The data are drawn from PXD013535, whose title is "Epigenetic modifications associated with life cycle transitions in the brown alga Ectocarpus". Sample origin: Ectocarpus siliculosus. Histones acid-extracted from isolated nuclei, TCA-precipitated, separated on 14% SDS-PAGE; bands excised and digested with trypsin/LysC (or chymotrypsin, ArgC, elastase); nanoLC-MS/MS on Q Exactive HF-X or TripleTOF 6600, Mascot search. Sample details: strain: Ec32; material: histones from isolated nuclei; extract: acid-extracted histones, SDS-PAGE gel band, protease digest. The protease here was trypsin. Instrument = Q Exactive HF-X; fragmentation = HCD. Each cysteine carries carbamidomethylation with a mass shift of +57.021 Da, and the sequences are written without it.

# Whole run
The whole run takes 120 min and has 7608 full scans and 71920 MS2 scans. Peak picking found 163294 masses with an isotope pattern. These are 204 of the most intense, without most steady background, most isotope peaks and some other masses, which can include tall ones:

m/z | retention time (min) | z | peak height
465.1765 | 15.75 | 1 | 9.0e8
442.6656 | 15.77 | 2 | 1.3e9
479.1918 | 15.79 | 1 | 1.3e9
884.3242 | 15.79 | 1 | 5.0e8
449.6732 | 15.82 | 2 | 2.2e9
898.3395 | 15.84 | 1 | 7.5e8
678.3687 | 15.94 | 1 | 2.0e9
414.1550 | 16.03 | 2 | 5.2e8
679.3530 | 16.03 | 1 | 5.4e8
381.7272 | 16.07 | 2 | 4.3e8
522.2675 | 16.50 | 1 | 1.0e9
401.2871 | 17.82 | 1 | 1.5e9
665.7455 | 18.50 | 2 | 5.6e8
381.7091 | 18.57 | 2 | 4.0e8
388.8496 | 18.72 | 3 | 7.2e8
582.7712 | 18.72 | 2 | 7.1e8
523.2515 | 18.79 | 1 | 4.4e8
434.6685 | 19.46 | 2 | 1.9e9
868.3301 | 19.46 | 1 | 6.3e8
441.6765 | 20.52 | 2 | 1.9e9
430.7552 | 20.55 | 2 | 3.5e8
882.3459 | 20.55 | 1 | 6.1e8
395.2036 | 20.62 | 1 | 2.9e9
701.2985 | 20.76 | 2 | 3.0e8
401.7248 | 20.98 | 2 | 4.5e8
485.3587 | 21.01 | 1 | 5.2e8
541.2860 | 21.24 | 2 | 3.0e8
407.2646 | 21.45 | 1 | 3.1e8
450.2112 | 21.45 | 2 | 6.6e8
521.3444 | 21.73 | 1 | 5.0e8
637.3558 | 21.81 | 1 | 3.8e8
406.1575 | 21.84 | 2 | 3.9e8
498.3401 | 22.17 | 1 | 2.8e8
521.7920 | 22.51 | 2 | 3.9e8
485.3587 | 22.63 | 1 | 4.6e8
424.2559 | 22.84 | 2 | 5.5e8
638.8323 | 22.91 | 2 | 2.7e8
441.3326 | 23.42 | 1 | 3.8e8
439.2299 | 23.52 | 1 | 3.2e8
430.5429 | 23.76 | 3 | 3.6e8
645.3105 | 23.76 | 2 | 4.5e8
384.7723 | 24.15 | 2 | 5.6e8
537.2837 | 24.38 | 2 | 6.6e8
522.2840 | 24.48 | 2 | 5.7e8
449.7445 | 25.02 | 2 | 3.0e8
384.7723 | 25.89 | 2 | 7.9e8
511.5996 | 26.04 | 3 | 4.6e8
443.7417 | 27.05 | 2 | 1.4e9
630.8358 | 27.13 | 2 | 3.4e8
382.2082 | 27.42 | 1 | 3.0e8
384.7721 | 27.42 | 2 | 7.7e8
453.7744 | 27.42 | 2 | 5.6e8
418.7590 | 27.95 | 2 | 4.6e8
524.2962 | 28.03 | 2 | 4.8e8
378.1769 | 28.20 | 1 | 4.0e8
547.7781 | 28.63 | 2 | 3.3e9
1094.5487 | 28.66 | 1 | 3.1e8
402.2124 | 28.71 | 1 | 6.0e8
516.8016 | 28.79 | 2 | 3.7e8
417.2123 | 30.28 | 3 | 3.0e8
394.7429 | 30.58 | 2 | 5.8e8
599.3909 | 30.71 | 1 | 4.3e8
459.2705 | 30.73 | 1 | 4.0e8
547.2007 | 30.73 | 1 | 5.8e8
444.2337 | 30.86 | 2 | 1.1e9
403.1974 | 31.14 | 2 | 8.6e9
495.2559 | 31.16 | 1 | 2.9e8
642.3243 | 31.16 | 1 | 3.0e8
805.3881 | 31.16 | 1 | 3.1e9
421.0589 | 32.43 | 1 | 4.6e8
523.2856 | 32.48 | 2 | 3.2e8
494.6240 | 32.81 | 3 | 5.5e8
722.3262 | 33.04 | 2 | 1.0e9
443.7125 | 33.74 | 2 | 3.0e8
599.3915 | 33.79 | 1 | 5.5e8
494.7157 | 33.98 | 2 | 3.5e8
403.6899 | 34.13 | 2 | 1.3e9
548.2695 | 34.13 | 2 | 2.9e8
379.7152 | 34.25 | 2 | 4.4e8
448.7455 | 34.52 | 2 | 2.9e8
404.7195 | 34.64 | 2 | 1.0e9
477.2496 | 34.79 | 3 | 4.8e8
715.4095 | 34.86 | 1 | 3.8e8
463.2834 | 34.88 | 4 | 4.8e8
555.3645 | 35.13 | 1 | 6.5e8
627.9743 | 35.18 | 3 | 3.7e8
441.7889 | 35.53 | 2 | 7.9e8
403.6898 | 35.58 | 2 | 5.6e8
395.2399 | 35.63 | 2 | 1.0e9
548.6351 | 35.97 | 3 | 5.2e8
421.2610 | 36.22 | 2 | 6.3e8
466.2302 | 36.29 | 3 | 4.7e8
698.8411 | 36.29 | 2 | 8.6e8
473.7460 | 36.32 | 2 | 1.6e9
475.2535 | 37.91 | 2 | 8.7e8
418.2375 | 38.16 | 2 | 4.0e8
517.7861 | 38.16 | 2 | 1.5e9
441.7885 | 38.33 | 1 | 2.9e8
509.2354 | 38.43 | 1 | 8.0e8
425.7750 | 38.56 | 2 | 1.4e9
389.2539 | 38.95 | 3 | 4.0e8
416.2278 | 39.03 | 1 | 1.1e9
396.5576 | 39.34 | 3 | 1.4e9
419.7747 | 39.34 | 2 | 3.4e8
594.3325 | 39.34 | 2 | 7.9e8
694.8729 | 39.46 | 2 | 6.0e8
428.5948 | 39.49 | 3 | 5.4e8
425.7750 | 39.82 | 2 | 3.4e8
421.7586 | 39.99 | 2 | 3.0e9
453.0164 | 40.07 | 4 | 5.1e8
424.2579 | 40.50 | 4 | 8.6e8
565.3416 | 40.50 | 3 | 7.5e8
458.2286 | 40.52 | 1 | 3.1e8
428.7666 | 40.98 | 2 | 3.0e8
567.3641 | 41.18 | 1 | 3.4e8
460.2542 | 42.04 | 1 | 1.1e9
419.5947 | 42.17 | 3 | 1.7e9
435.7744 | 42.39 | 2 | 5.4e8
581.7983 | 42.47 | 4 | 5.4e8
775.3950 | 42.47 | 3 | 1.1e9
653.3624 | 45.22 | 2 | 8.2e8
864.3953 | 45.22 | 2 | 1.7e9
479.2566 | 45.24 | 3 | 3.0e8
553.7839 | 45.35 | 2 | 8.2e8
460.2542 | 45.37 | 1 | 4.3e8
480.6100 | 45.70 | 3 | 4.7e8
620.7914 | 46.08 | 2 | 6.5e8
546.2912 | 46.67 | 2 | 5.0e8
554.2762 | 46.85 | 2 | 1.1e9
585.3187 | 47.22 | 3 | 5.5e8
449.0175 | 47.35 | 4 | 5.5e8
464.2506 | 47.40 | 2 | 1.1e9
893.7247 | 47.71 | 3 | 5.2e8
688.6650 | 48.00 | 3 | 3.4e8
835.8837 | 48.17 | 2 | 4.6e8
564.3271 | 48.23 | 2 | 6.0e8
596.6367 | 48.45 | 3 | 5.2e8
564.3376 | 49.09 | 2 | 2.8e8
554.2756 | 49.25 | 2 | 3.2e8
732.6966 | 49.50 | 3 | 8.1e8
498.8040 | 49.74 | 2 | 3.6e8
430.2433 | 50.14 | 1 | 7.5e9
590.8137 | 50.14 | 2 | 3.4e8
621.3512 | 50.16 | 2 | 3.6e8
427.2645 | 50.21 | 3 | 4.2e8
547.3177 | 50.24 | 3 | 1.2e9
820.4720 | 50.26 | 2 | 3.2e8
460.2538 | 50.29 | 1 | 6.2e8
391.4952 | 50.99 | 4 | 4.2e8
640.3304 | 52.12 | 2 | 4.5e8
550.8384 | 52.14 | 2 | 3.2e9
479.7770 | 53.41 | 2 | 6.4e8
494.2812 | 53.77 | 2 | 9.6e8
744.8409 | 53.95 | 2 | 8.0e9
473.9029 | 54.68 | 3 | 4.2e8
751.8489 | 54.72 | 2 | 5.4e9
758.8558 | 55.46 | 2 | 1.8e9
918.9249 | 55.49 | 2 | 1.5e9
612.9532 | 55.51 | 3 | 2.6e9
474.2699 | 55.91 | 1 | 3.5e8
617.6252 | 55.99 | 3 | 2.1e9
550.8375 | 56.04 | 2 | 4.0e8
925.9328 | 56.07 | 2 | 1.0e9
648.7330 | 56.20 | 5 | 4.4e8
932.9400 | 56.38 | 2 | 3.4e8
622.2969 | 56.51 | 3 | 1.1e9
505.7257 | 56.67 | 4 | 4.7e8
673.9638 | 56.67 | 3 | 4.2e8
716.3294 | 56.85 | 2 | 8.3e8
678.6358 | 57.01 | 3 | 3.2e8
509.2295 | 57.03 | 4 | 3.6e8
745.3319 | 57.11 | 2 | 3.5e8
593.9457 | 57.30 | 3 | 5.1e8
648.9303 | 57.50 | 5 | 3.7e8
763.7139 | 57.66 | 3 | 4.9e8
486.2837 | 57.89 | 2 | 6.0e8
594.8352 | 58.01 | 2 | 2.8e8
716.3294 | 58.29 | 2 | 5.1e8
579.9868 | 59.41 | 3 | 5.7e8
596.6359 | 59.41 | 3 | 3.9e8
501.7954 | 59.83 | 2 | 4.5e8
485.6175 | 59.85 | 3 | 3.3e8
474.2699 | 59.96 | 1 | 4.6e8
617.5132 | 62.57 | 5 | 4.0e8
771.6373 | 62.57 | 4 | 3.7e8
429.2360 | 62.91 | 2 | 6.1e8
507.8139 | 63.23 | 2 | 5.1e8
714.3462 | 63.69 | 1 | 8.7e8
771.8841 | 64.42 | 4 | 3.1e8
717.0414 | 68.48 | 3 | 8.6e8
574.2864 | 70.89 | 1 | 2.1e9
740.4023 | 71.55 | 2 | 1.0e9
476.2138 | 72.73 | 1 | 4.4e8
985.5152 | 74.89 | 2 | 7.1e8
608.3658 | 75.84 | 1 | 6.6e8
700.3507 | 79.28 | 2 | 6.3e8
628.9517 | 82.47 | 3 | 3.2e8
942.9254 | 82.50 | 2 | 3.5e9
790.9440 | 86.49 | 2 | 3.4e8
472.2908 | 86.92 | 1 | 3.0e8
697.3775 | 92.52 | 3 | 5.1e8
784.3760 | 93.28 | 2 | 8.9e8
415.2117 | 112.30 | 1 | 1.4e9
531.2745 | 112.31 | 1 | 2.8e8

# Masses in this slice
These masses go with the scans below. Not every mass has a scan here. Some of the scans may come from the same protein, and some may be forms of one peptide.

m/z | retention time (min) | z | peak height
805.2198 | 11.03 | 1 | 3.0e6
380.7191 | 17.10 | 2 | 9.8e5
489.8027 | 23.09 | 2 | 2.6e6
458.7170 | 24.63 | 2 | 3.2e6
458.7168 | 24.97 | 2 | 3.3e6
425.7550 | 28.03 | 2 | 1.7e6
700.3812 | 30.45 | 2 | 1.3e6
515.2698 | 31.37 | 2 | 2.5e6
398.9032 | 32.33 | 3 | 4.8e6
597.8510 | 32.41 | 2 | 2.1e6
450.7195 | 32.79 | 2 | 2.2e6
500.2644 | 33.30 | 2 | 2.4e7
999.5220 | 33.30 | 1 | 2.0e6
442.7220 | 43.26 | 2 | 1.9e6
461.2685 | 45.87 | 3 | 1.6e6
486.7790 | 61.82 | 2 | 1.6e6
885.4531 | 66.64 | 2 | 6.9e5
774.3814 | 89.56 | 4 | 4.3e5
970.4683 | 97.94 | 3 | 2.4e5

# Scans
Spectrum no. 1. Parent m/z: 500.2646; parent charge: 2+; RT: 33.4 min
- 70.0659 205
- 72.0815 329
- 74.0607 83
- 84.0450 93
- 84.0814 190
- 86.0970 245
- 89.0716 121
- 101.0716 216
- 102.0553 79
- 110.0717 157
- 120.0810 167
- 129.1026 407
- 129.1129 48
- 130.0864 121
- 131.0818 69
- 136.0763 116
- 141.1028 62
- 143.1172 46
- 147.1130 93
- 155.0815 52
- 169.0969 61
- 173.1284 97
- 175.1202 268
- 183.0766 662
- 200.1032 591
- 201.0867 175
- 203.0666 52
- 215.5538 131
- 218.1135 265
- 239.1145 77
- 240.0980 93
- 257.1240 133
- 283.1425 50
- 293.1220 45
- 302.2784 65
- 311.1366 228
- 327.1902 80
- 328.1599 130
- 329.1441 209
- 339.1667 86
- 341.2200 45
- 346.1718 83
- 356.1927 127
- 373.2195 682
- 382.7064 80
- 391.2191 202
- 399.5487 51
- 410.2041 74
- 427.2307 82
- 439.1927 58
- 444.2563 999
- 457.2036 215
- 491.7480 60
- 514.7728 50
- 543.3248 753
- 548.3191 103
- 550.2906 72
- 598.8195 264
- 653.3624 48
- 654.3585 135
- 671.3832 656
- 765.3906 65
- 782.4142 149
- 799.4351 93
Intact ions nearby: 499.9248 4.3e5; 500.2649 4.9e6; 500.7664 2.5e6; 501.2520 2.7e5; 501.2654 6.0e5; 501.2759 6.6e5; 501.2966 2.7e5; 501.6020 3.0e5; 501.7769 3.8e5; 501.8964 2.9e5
Peaks accounted for: {"y1 +R": 175.1202, "y3 +PT": 373.2195, "y4 +A": 444.2563, "y5 +V": 543.3248, "y6 +Q": 671.3832, "y7 +Q": 799.4351, "b2 +(ac)-SA": 201.0867, "b3 +Q": 329.1441, "b4 +Q": 457.2036, "y3-NH3": 356.1927, "y4-NH3": 427.2307, "y6-NH3": 654.3585, "y6-H2O++": 327.1902, "y7-NH3": 782.4142, "y7-H2O++": 391.2191, "b2-H2O": 183.0766, "b3-H2O": 311.1366, "b4-H2O": 439.1927, "a1": 102.0553, "prec-NH3++": 491.7480, "internal AP-CO": 141.1028, "internal AP": 169.0969, "internal AQ": 200.1032, "internal QQ": 257.1240, "internal AQQ": 328.1599, "imm P": 70.0659, "imm V": 72.0815, "imm T": 74.0607, "imm Q-NH3": 84.0450, "imm Q": 101.0716, "imm R": 129.1129}
Interpretation: (ac)-SAQQVAPTR 0.99

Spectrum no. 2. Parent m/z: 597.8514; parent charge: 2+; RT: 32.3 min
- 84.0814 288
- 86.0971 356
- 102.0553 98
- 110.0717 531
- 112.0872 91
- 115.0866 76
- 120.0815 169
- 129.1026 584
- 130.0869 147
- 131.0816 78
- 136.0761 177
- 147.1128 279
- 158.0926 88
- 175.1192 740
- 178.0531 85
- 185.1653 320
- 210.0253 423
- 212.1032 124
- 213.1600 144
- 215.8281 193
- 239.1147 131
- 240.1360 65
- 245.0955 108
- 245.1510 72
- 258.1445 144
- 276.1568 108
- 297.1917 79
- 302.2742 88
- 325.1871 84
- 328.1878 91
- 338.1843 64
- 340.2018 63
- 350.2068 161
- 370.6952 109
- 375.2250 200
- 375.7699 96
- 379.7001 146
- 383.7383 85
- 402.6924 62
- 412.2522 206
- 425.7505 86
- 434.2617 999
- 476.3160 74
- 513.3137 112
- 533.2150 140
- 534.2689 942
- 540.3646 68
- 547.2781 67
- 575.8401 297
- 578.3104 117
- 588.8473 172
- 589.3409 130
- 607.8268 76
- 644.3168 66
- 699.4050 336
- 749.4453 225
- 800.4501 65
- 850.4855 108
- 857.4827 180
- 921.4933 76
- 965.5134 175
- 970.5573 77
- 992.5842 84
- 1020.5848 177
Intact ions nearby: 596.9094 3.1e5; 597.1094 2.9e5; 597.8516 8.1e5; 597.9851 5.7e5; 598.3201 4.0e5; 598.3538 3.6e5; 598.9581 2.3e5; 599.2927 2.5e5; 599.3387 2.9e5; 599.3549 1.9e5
Peaks accounted for: {"y1 +R": 175.1192, "y5": 513.3137, "y7++ +PR": 383.7383, "y8++ +T": 434.2617, "b2 +VL": 213.1600, "b3 +D": 328.1878, "b8": 850.4855, "b10 +AV": 1020.5848, "y1-NH3": 158.0926, "y7-NH3": 749.4453, "y7-NH3++": 375.2250, "y9-NH3": 965.5134, "a2": 185.1653, "a10": 992.5842, "prec-H2O++": 588.8473, "prec-NH3++": 589.3409, "internal PAA": 240.1360, "imm L/I": 86.0971, "imm R-NH3": 112.0872}
Interpretation: VLDTPRPAAVR 0.98

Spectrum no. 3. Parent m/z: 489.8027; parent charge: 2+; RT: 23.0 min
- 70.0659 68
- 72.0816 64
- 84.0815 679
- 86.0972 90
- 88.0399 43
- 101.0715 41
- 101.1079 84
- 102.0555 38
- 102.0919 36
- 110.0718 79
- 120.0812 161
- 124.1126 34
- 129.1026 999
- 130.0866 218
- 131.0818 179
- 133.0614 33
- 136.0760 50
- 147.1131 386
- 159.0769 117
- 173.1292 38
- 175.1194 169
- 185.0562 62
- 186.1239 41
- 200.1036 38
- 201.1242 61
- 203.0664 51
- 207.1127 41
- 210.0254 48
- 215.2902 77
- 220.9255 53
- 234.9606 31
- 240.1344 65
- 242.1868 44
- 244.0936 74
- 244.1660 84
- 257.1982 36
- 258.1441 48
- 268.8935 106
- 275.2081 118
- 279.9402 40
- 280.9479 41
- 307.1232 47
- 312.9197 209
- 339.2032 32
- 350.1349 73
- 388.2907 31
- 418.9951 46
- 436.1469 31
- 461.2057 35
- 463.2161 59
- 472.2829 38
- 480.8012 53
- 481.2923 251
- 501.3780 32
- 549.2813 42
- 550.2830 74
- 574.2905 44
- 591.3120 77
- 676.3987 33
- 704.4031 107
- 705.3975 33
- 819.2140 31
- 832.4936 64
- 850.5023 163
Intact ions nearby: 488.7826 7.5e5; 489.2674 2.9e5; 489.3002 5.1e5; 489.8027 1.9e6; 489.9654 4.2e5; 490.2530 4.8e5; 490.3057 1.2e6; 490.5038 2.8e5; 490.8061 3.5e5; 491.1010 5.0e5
Peaks accounted for: {"y1 +K": 147.1131, "y2 +K": 275.2081, "y3 +L": 388.2907, "y4 +L": 501.3780, "y7 +GYE": 850.5023, "b2 +KG": 186.1239, "b5 +YEL": 591.3120, "b6 +L": 704.4031, "b7 +K": 832.4936, "y1-H2O": 129.1026, "y1-NH3": 130.0866, "y2-H2O": 257.1982, "b4-NH3": 461.2057, "b5-NH3": 574.2905, "a1": 101.1079, "a6": 676.3987, "prec-H2O++": 480.8012, "prec-NH3++": 481.2923, "internal GYE": 350.1349, "internal GYEL": 463.2161, "imm K-NH3": 84.0815, "imm L/I": 86.0972, "imm E": 102.0555, "imm Y": 136.0760}
Interpretation: KGYELLKK 0.99

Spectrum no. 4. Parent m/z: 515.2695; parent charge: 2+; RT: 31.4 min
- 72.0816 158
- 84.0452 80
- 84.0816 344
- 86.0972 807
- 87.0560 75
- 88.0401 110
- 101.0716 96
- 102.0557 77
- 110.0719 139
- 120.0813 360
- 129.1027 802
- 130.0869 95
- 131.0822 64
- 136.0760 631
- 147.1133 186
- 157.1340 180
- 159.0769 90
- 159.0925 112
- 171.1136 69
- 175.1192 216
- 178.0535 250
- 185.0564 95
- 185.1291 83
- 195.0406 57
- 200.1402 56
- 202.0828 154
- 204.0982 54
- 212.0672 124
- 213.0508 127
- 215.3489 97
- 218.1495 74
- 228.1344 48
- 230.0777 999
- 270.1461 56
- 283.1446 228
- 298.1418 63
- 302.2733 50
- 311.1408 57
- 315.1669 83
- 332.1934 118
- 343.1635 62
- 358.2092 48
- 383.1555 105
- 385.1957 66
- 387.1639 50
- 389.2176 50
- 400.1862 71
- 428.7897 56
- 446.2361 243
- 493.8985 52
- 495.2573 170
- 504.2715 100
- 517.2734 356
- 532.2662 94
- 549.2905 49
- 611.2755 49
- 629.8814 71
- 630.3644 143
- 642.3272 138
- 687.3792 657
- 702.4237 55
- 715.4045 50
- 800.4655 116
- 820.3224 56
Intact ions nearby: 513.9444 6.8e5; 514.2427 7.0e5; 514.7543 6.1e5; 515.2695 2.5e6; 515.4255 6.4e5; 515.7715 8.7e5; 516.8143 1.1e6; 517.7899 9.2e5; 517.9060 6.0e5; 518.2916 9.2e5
Peaks accounted for: {"y1 +K": 147.1133, "y3 +GQ": 332.1934, "y4 +G": 389.2176, "y5 +G": 446.2361, "y6 +A": 517.2734, "y7 +L": 630.3644, "y8 +G": 687.3792, "y9 +I": 800.4655, "b2 +DN": 230.0777, "b3 +I": 343.1635, "b4 +G": 400.1862, "y1-H2O": 129.1027, "y1-NH3": 130.0869, "b2-H2O": 212.0672, "b2-NH3": 213.0508, "b4-NH3": 383.1555, "b5-H2O": 495.2573, "a1": 88.0401, "a2": 202.0828, "a3": 315.1669, "internal LA-CO": 157.1340, "internal IG": 171.1136, "internal LA": 185.1291, "internal NI-CO": 200.1402, "internal NI": 228.1344, "imm Q-NH3": 84.0452, "imm K-NH3": 84.0816, "imm L/I": 86.0972, "imm N": 87.0560, "imm Q": 101.0716}
Interpretation: DNIGLAGGGQK 0.99

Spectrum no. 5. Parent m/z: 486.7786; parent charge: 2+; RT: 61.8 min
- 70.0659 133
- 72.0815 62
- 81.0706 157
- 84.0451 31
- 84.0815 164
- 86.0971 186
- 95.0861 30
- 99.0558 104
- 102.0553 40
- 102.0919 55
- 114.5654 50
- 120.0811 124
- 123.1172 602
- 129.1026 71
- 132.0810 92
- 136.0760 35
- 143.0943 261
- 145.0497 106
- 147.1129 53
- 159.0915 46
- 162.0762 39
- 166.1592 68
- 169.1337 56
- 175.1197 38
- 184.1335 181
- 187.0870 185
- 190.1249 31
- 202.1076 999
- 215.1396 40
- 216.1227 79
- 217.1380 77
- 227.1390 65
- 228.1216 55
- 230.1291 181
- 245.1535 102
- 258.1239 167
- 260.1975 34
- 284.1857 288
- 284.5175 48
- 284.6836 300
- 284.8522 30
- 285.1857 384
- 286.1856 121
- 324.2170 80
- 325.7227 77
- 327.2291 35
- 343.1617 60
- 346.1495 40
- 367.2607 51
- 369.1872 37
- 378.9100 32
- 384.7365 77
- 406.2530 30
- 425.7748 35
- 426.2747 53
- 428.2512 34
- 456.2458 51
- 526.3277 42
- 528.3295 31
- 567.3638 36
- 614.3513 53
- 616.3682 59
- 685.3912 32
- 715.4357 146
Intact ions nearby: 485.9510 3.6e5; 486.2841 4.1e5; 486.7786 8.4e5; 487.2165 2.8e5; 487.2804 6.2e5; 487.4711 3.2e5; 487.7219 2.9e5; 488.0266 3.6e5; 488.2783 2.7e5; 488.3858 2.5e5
Peaks accounted for: {"y1 +K": 147.1129, "y2 +I": 260.1975, "y5 +ENL": 616.3682, "y6 +V": 715.4357, "b2 +AW": 258.1239, "y1-H2O": 129.1026, "a2": 230.1291, "imm V": 72.0815, "imm E-H2O": 84.0451, "imm K-NH3": 84.0815, "imm L/I": 86.0971, "imm E": 102.0553, "imm W": 159.0915}
Interpretation: AWVENLIK 0.60

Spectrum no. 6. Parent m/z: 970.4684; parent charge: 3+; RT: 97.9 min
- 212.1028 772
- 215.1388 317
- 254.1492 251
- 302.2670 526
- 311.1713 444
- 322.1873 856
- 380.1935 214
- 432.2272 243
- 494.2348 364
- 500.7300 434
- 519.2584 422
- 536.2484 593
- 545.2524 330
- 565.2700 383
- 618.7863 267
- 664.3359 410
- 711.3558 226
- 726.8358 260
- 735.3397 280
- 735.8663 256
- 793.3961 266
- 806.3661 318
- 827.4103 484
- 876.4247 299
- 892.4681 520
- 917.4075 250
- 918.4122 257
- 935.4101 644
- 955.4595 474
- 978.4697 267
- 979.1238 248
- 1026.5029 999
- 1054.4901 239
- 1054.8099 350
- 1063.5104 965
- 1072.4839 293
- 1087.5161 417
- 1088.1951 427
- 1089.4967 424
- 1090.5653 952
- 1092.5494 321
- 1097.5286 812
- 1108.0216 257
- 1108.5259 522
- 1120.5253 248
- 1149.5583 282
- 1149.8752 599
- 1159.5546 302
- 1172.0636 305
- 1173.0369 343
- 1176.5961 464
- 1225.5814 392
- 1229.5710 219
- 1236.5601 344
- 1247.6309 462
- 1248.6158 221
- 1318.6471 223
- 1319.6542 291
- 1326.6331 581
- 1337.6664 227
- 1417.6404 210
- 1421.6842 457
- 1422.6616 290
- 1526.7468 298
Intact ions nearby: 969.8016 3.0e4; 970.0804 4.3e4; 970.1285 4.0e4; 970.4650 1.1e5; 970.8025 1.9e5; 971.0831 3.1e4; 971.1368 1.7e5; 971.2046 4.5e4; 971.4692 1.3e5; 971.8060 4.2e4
Peaks accounted for: {"y2 +FR": 322.1873, "y4 +GD": 494.2348, "y5 +A": 565.2700, "y6 +V": 664.3359, "y7 +Y": 827.4103, "y8 +Q": 955.4595, "y9 +A": 1026.5029, "y10 +A": 1097.5286, "y11 +Q": 1225.5814, "y12 +T": 1326.6331, "y14 +SL": 1526.7468, "b8": 917.4075, "b10 +TA": 1089.4967, "b10++": 545.2524, "b11 +F": 1236.5601, "b11++": 618.7863, "y13-H2O++": 711.3558, "b3-CH4SO": 311.1713, "b9-H2O++": 500.7300, "b10-NH3": 1072.4839, "b10-H2O++": 536.2484, "b13-H2O++": 726.8358, "b8 isotope": 918.4122}
Interpretation: QVM(ox)REDAATAFFSLTQAAQYVAGDFR 0.99

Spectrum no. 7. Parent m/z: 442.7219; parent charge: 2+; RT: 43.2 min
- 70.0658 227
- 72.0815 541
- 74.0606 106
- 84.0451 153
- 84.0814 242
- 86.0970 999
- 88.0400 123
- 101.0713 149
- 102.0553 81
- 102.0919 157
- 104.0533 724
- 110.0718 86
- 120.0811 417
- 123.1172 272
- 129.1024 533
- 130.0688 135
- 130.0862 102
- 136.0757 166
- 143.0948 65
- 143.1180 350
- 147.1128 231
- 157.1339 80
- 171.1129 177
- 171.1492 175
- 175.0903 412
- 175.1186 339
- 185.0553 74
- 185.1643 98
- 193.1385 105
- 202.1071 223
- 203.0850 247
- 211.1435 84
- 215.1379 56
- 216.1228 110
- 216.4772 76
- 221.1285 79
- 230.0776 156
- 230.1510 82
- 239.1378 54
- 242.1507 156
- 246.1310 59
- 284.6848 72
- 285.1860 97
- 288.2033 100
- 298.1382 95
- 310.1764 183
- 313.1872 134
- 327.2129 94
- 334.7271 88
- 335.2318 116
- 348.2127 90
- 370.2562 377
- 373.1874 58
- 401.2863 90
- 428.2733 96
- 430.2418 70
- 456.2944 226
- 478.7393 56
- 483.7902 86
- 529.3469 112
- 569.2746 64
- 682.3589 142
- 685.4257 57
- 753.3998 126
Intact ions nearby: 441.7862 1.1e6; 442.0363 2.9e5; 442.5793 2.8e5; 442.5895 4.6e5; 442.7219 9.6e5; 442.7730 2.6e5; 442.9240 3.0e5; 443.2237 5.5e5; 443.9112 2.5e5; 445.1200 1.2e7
Peaks accounted for: {"y1 +K": 147.1128, "y2 +Y": 310.1764, "y4 +QM": 569.2746, "y5 +L": 682.3589, "y6 +A": 753.3998, "b2 +MA": 203.0850, "y1-H2O": 129.1024, "y1-NH3": 130.0862, "a2": 175.0903, "internal ALQ": 313.1872, "internal LQM": 373.1874, "imm Q-NH3": 84.0451, "imm K-NH3": 84.0814, "imm L/I": 86.0970, "imm Q": 101.0713, "imm M": 104.0533, "imm Y": 136.0757}
Interpretation: MALQMYK 0.95

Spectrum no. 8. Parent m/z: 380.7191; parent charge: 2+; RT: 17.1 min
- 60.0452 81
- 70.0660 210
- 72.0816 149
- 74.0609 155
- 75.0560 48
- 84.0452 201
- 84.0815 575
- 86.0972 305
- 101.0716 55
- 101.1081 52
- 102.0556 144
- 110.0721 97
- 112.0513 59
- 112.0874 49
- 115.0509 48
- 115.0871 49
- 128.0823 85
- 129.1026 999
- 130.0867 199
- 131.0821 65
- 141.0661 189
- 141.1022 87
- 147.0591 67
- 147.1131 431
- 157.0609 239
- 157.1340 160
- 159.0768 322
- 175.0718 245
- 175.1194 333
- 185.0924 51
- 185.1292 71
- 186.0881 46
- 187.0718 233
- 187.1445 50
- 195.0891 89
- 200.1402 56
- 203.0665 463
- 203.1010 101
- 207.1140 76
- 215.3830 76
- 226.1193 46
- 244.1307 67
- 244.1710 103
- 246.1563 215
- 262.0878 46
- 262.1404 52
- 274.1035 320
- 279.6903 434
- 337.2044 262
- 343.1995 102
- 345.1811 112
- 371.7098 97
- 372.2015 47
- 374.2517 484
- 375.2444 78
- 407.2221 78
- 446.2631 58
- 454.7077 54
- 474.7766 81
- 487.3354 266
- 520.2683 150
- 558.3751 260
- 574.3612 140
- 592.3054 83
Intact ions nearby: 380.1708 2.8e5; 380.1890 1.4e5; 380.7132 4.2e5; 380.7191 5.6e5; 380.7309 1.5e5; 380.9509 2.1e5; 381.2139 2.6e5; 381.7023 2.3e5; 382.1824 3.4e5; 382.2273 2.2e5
Peaks accounted for: {"y1 +R": 175.1194, "y2 +A": 246.1563, "y3 +K": 374.2517, "y4 +L": 487.3354, "y4++": 244.1710, "y5 +A": 558.3751, "y5++": 279.6903, "y6++ +D": 337.2044, "b2 +SD": 203.0665, "b3 +A": 274.1035, "a1": 60.0452, "a2": 175.0718, "imm K-NH3": 84.0815, "imm L/I": 86.0972, "imm K": 101.1081, "imm R-NH3": 112.0874}
Interpretation: SDALKAR 0.99

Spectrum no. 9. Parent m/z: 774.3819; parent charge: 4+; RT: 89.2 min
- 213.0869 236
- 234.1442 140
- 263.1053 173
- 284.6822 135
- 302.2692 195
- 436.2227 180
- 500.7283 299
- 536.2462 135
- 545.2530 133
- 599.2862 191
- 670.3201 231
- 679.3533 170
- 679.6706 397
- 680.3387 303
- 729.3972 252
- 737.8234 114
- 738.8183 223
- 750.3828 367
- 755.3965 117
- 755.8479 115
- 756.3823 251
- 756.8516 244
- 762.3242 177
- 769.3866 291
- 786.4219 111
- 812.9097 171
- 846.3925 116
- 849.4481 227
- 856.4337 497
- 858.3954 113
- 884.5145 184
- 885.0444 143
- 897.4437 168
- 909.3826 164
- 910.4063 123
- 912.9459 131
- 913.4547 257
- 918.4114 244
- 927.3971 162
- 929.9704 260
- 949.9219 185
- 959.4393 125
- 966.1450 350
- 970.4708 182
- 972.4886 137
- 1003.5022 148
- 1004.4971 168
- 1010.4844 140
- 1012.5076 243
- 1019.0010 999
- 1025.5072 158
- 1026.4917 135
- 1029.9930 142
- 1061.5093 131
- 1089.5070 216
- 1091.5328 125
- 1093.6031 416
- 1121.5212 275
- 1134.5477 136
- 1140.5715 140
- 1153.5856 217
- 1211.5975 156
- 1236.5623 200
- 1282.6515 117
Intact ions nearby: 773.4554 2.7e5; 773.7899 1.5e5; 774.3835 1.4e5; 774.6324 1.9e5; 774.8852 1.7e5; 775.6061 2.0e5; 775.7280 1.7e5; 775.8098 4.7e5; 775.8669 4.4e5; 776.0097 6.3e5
Compared with scan 6, this peptide measures about 185.12 Da heavier. Recurring here: scan 6's b10, b10++ and b11. Moved by the same mass: that scan's y4 to 679.3533 (y6 here), y5 to 750.3828 (y7 here), y6 to 849.4481 (y8 here), y7 to 1012.5076 (y9 here), y8 to 1140.5715 (y10 here).
Peaks accounted for: {"y6": 679.3533, "y7 +A": 750.3828, "y8 +V": 849.4481, "y9 +Y": 1012.5076, "y10 +Q": 1140.5715, "y11 +A": 1211.5975, "y12 +A": 1282.6515, "y14++ +TQ": 756.3823, "y15++ +L": 812.9097, "y16++ +S": 856.4337, "y17++ +F": 929.9704, "y18++ +F": 1003.5022, "b7": 846.3925, "b10 +ATA": 1089.5070, "b10++": 545.2530, "b11 +F": 1236.5623, "b9-H2O++": 500.7283, "b10-H2O++": 536.2462}
Interpretation: QVM(ox)REDAATAFFSLTQAAQYVAGDFRGK 0.90

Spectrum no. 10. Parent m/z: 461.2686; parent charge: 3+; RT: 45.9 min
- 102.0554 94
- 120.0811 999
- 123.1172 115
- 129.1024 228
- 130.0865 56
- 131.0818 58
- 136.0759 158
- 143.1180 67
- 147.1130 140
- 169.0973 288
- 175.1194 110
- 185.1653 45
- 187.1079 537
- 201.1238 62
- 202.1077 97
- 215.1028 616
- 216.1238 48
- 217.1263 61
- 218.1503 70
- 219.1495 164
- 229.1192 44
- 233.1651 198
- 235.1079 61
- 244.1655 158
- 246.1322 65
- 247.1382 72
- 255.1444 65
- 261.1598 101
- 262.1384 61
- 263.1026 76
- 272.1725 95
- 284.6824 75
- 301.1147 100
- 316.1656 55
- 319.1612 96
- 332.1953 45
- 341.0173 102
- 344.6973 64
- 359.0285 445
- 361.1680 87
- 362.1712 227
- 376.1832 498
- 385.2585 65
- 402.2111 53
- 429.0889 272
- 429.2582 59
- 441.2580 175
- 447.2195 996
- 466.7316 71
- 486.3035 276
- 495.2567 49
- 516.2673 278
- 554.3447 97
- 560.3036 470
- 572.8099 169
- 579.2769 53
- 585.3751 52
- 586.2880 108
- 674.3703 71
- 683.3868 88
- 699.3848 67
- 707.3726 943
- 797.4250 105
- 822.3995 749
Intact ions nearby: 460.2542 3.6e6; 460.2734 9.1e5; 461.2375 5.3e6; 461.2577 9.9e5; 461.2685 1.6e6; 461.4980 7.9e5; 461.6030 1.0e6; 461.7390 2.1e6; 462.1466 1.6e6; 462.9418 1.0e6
Peaks accounted for: {"y1 +R": 175.1194, "y2 +P": 272.1725, "y3 +I": 385.2585, "y4 +T": 486.3035, "y5 +V": 585.3751, "b4": 441.2580, "b5 +L": 554.3447, "b6 +E": 683.3868, "b7 +N": 797.4250, "y2-NH3": 255.1444, "b2-NH3++": 120.0811, "imm E": 102.0554}
Interpretation: RVNALENVTIPR 0.99
Probably mixed in: VDFLAGGDK [z=2] - y1 147.1130, b2 215.1028, y2 262.1384, y3 319.1612, b3 362.1712, y4 376.1832, y5 447.2195, y6 560.3036, y7 707.3726, y8 822.3995

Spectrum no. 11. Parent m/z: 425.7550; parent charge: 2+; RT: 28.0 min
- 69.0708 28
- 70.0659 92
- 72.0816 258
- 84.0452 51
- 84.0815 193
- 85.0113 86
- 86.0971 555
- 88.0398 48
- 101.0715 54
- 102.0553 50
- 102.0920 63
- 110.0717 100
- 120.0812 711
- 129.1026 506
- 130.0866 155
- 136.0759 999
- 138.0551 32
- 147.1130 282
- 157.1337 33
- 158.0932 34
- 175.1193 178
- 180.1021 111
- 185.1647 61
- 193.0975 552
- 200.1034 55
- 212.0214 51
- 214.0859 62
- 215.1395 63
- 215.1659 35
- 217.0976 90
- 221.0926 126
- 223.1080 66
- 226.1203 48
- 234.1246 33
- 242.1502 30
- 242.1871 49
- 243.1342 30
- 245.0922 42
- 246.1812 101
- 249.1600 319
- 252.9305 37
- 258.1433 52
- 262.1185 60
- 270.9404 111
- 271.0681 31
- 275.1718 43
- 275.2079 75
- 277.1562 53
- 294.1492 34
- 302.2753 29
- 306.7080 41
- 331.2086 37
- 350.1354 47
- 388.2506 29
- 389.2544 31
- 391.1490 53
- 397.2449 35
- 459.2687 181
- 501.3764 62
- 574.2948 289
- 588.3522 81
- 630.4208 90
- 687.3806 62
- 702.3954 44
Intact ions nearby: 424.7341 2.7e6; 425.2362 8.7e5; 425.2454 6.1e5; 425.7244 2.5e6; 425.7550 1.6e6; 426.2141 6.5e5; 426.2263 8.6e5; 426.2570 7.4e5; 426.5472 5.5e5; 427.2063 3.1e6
Relative to scan 3, the neutral mass is about 128.10 Da lighter. The peaks in common include scan 3's y1, y2 and y4.
Peaks accounted for: {"y1 +K": 147.1130, "y2 +K": 275.2079, "y4 +LL": 501.3764, "y5 +E": 630.4208, "y6++ +Y": 397.2449, "b2 +GY": 221.0926, "b3 +E": 350.1354, "y1-H2O": 129.1026, "y1-NH3": 130.0866, "y5-H2O++": 306.7080, "a2": 193.0975, "imm E-H2O": 84.0452, "imm K-NH3": 84.0815, "imm L/I": 86.0971, "imm E": 102.0553, "imm Y": 136.0759}
Interpretation: GYELLKK 0.70

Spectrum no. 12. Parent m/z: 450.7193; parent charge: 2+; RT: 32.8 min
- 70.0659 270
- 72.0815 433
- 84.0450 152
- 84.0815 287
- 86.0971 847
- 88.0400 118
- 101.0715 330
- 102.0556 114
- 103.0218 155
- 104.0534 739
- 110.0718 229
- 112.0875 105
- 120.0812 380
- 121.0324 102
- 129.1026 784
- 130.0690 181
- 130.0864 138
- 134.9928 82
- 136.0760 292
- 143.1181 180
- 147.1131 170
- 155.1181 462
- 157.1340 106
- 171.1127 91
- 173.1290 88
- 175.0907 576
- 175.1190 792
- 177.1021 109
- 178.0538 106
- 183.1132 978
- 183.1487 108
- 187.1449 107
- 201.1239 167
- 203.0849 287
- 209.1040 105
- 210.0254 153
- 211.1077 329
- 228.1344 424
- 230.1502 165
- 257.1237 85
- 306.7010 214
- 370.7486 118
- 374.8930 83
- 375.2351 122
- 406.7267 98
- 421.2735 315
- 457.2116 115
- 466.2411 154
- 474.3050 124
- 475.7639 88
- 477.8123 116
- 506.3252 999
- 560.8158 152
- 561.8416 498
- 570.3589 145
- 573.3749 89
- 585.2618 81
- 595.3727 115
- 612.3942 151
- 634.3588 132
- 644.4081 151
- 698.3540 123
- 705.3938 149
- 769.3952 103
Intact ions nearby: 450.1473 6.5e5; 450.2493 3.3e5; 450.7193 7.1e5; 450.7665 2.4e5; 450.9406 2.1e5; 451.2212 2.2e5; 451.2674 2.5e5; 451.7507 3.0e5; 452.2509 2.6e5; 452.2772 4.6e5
Compared with scan 7, the neutral mass is about 15.99 Da heavier. Shared peaks include that scan's b2 and y1. Moved by the same mass: that scan's y5 to 698.3540, y6 to 769.3952.
Peaks accounted for: {"y1 +K": 147.1131, "y3 +M(ox)Y": 457.2116, "y5 +LQ": 698.3540, "y6 +A": 769.3952, "b2 +MA": 203.0849, "y1-H2O": 129.1026, "y1-NH3": 130.0864, "y5-CH4SO": 634.3588, "y6-CH4SO": 705.3938, "a2": 175.0907, "imm Q-NH3": 84.0450, "imm K-NH3": 84.0815, "imm L/I": 86.0971, "imm Q": 101.0715, "imm M": 104.0534, "imm Y": 136.0760}
Interpretation: MALQM(ox)YK 0.99
Probably mixed in: AGQAVVSIR [z=2] - y1 175.1190, b3 257.1237, y3 375.2351, y4 474.3050, y5 573.3749, y6 644.4081

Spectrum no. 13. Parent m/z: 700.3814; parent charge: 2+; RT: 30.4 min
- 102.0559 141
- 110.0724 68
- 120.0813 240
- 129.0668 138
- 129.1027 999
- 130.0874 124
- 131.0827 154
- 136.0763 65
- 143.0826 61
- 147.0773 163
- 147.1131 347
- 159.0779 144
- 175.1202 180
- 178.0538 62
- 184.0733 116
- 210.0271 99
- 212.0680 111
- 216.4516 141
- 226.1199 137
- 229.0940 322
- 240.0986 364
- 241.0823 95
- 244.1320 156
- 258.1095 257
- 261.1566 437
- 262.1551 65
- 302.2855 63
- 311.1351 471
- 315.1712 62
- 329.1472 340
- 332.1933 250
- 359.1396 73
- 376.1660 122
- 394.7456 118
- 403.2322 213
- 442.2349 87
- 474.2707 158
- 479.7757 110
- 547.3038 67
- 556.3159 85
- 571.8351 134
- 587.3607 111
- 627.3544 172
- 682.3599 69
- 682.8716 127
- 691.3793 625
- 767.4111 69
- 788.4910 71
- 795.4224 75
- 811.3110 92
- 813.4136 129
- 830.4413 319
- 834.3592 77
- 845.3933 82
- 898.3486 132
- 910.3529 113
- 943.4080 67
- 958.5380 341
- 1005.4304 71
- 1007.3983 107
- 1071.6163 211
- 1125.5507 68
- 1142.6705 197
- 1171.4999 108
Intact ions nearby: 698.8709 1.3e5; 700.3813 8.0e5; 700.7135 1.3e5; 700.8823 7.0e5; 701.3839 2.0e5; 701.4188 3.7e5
Peaks accounted for: {"y1 +K": 147.1131, "y2 +N": 261.1566, "y3 +A": 332.1933, "y4 +A": 403.2322, "y5 +A": 474.2707, "y6 +L": 587.3607, "y8 +NE": 830.4413, "y9 +K": 958.5380, "y9++": 479.7757, "y10 +L": 1071.6163, "y11 +A": 1142.6705, "y11++": 571.8351, "b2 +EQ": 258.1095, "b3 +A": 329.1472, "b4 +L": 442.2349, "b7 +KNE": 813.4136, "y1-H2O": 129.1027, "y1-NH3": 130.0874, "y2-NH3": 244.1320, "y3-NH3": 315.1712, "y12-NH3++": 627.3544, "b2-H2O": 240.0986, "b2-NH3": 241.0823, "b3-H2O": 311.1351, "a1": 102.0559, "prec-H2O++": 691.3793, "internal AA": 143.0826}
Interpretation: EQALKNELAAANK 0.99

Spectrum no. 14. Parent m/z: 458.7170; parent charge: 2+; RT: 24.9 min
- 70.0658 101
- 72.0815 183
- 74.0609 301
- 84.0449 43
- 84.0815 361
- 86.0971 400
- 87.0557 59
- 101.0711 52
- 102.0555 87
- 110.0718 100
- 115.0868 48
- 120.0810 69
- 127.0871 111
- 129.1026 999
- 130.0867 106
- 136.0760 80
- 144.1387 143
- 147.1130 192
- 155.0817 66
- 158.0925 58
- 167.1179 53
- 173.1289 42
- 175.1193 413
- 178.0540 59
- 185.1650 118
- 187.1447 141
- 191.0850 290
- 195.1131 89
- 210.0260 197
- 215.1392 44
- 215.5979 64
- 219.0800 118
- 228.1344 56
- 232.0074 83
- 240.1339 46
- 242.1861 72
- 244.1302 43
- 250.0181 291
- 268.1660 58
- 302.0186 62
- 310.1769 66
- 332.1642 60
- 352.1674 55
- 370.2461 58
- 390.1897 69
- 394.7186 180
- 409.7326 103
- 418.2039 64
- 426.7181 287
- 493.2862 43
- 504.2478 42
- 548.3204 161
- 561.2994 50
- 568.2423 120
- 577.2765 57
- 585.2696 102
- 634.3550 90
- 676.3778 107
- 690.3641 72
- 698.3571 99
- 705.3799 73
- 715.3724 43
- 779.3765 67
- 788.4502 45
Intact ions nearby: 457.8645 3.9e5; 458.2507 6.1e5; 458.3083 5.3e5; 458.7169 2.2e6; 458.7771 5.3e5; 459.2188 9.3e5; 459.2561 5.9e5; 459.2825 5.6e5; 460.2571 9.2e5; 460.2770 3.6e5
Compared with scan 12, the neutral mass is about 16.00 Da heavier. Shared peaks include that scan's y1 and y5. Shifted by that mass: scan 12's b2 to 219.0800.
Peaks accounted for: {"y1 +K": 147.1130, "y2 +Y": 310.1769, "y4 +QM(ox)": 585.2696, "y5 +L": 698.3571, "b2 +M(ox)A": 219.0800, "b3 +L": 332.1642, "y1-H2O": 129.1026, "y1-NH3": 130.0867, "y4-NH3": 568.2423, "y5-CH4SO": 634.3550, "b2-CH4SO": 155.0817, "b3-CH4SO": 268.1660, "a2": 191.0850, "prec-CH4SO++": 426.7181, "imm Q-NH3": 84.0449, "imm K-NH3": 84.0815, "imm L/I": 86.0971, "imm Q": 101.0711, "imm Y": 136.0760}
Interpretation: M(ox)ALQM(ox)YK 0.95

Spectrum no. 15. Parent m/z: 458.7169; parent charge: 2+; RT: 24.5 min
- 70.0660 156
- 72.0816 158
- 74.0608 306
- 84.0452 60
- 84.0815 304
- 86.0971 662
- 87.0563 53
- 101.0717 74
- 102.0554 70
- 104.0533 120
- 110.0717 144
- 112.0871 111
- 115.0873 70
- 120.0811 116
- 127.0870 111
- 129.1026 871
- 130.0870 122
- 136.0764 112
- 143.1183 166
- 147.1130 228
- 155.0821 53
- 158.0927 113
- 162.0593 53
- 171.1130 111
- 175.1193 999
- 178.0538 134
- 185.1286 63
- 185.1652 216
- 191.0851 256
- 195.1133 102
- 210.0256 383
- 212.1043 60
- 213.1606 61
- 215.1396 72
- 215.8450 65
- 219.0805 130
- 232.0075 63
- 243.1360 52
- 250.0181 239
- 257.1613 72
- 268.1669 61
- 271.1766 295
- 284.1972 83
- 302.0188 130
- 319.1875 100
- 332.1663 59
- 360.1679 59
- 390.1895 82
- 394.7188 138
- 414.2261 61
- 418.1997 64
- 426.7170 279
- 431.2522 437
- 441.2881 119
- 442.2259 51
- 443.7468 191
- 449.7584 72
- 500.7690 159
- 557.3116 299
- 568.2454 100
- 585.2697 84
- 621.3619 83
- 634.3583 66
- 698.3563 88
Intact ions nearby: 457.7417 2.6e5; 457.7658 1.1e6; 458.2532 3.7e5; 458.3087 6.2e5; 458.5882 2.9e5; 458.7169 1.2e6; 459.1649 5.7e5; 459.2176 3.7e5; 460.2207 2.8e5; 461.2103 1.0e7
The same precursor as scan 14 and at about the same time. Recurring here: scan 14's b2, b3, y1, y4 and y5.
Peaks accounted for: {"y1 +K": 147.1130, "y4 +QM(ox)Y": 585.2697, "y5 +L": 698.3563, "b2 +M(ox)A": 219.0805, "b3 +L": 332.1663, "y1-H2O": 129.1026, "y1-NH3": 130.0870, "y4-NH3": 568.2454, "y5-CH4SO": 634.3583, "b2-CH4SO": 155.0821, "b3-CH4SO": 268.1669, "a2": 191.0851, "prec-CH4SO++": 426.7170, "imm Q-NH3": 84.0452, "imm K-NH3": 84.0815, "imm L/I": 86.0971, "imm Q": 101.0717, "imm M": 104.0533, "imm Y": 136.0764}
Interpretation: M(ox)ALQM(ox)YK 0.90

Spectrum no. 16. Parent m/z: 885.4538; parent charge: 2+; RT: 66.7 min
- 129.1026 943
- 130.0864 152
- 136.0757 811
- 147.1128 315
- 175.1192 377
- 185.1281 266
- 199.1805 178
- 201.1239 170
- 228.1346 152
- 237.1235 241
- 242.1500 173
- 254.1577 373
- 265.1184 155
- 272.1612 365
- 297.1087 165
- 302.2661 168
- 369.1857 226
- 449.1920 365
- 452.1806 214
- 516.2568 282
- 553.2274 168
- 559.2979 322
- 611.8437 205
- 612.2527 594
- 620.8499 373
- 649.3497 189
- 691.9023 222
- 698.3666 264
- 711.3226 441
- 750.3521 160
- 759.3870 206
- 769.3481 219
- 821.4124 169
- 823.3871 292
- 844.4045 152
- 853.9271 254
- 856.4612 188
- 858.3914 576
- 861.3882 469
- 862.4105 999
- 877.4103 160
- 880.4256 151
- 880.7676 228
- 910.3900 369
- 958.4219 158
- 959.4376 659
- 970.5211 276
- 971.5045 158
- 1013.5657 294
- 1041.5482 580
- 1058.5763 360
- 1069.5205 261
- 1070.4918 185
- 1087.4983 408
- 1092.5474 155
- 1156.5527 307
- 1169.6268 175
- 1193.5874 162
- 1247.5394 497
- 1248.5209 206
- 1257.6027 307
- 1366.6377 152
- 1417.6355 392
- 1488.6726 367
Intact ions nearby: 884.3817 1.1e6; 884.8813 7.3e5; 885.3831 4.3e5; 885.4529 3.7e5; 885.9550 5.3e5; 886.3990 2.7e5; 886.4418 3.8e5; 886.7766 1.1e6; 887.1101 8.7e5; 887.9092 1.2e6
Peaks accounted for: {"y1 +K": 147.1128, "y7": 823.3871, "y9 +FV": 1069.5205, "y10 +S": 1156.5527, "y11 +T": 1257.6027, "b2 +LA": 185.1281, "b3 +S": 272.1612, "y1-H2O": 129.1026, "y1-NH3": 130.0864, "y7-CH4SO": 759.3870}
Interpretation: LASLQTSFVTM(ox)DEALK 0.90

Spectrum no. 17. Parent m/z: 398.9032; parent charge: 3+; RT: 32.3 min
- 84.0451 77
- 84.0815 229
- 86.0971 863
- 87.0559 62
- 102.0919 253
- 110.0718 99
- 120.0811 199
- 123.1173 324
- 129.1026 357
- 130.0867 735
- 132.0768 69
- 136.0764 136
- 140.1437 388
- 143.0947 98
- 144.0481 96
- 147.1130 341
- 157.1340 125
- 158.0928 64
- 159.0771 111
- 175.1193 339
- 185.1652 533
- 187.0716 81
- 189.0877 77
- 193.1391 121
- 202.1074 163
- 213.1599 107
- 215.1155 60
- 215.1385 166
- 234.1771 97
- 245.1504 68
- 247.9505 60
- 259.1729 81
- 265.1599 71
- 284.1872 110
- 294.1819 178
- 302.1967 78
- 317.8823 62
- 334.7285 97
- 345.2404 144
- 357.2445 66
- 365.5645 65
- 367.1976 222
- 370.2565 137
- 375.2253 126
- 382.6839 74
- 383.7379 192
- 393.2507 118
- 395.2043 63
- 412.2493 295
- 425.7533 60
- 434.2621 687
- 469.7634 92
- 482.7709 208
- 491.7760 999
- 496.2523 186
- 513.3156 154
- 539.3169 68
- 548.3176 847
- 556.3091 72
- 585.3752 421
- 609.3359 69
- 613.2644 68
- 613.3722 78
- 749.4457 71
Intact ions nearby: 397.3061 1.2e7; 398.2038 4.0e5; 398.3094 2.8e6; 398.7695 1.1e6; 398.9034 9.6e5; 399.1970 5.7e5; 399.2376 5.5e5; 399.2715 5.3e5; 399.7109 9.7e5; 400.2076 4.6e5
Same neutral mass as scan 2, at another charge and at about the same time. The peaks in common include that scan's b2, y1, y5, y7++ and y8++.
Peaks accounted for: {"y1 +R": 175.1193, "y5": 513.3156, "y7++ +PR": 383.7379, "y8++ +T": 434.2621, "y9++ +D": 491.7760, "y10++ +L": 548.3176, "b2 +VL": 213.1599, "y1-NH3": 158.0928, "y7-NH3": 749.4457, "y7-NH3++": 375.2253, "y8-NH3++": 425.7533, "y9-H2O++": 482.7709, "y10-H2O++": 539.3169, "a2": 185.1652, "imm L/I": 86.0971}
Interpretation: VLDTPRPAAVR 0.99

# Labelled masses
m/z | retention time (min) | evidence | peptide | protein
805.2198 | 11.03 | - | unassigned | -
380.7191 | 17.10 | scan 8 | SDALKAR | Uncharacterized protein (D7FLL6)
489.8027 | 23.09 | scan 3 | KGYELLKK | Uncharacterized protein (D7FLL6)
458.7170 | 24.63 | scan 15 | M(ox)ALQM(ox)YK | Uncharacterized protein (D7FLL6)
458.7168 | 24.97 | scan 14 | M(ox)ALQM(ox)YK | Uncharacterized protein (D7FLL6)
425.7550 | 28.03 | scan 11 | GYELLKK (uncertain) | Uncharacterized protein (D7FLL6), if the peptide is right
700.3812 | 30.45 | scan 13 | EQALKNELAAANK | Uncharacterized protein (D7FLL6)
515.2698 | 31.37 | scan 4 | DNIGLAGGGQK | Uncharacterized protein (D7FLL6)
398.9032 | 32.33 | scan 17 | VLDTPRPAAVR | Uncharacterized protein (D7FLL6)
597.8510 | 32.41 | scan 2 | VLDTPRPAAVR | Uncharacterized protein (D7FLL6)
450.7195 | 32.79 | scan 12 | MALQM(ox)YK | Uncharacterized protein (D7FLL6)
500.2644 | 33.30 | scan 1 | (ac)-SAQQVAPTR | Uncharacterized protein (D7FLL6)
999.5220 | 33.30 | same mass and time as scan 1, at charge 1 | (ac)-SAQQVAPTR | Uncharacterized protein (D7FLL6)
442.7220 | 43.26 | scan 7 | MALQMYK | Uncharacterized protein (D7FLL6)
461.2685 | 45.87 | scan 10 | RVNALENVTIPR | Uncharacterized protein (D7FLL6)
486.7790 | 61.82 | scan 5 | AWVENLIK (uncertain) | Uncharacterized protein (D7FLL6), if the peptide is right
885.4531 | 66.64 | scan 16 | LASLQTSFVTM(ox)DEALK | Uncharacterized protein (D7FLL6)
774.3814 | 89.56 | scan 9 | QVM(ox)REDAATAFFSLTQAAQYVAGDFRGK | Uncharacterized protein (D7FLL6)
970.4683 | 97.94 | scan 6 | QVM(ox)REDAATAFFSLTQAAQYVAGDFR | Uncharacterized protein (D7FLL6)

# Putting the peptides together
- Scans 1, 2, 3, 4, 6, 7, 8, 9, 10, 12, 13, 14, 15, 16 and 17: 11 peptides of Uncharacterized protein (Esi_0016_0133, D7FLL6). These scans cover residues 2-17, 25-32, 34-40, 53-91, 118-128, 146-161, 166-177 and 214-226 of its 261 residues. Scans 5 and 11 may belong here too.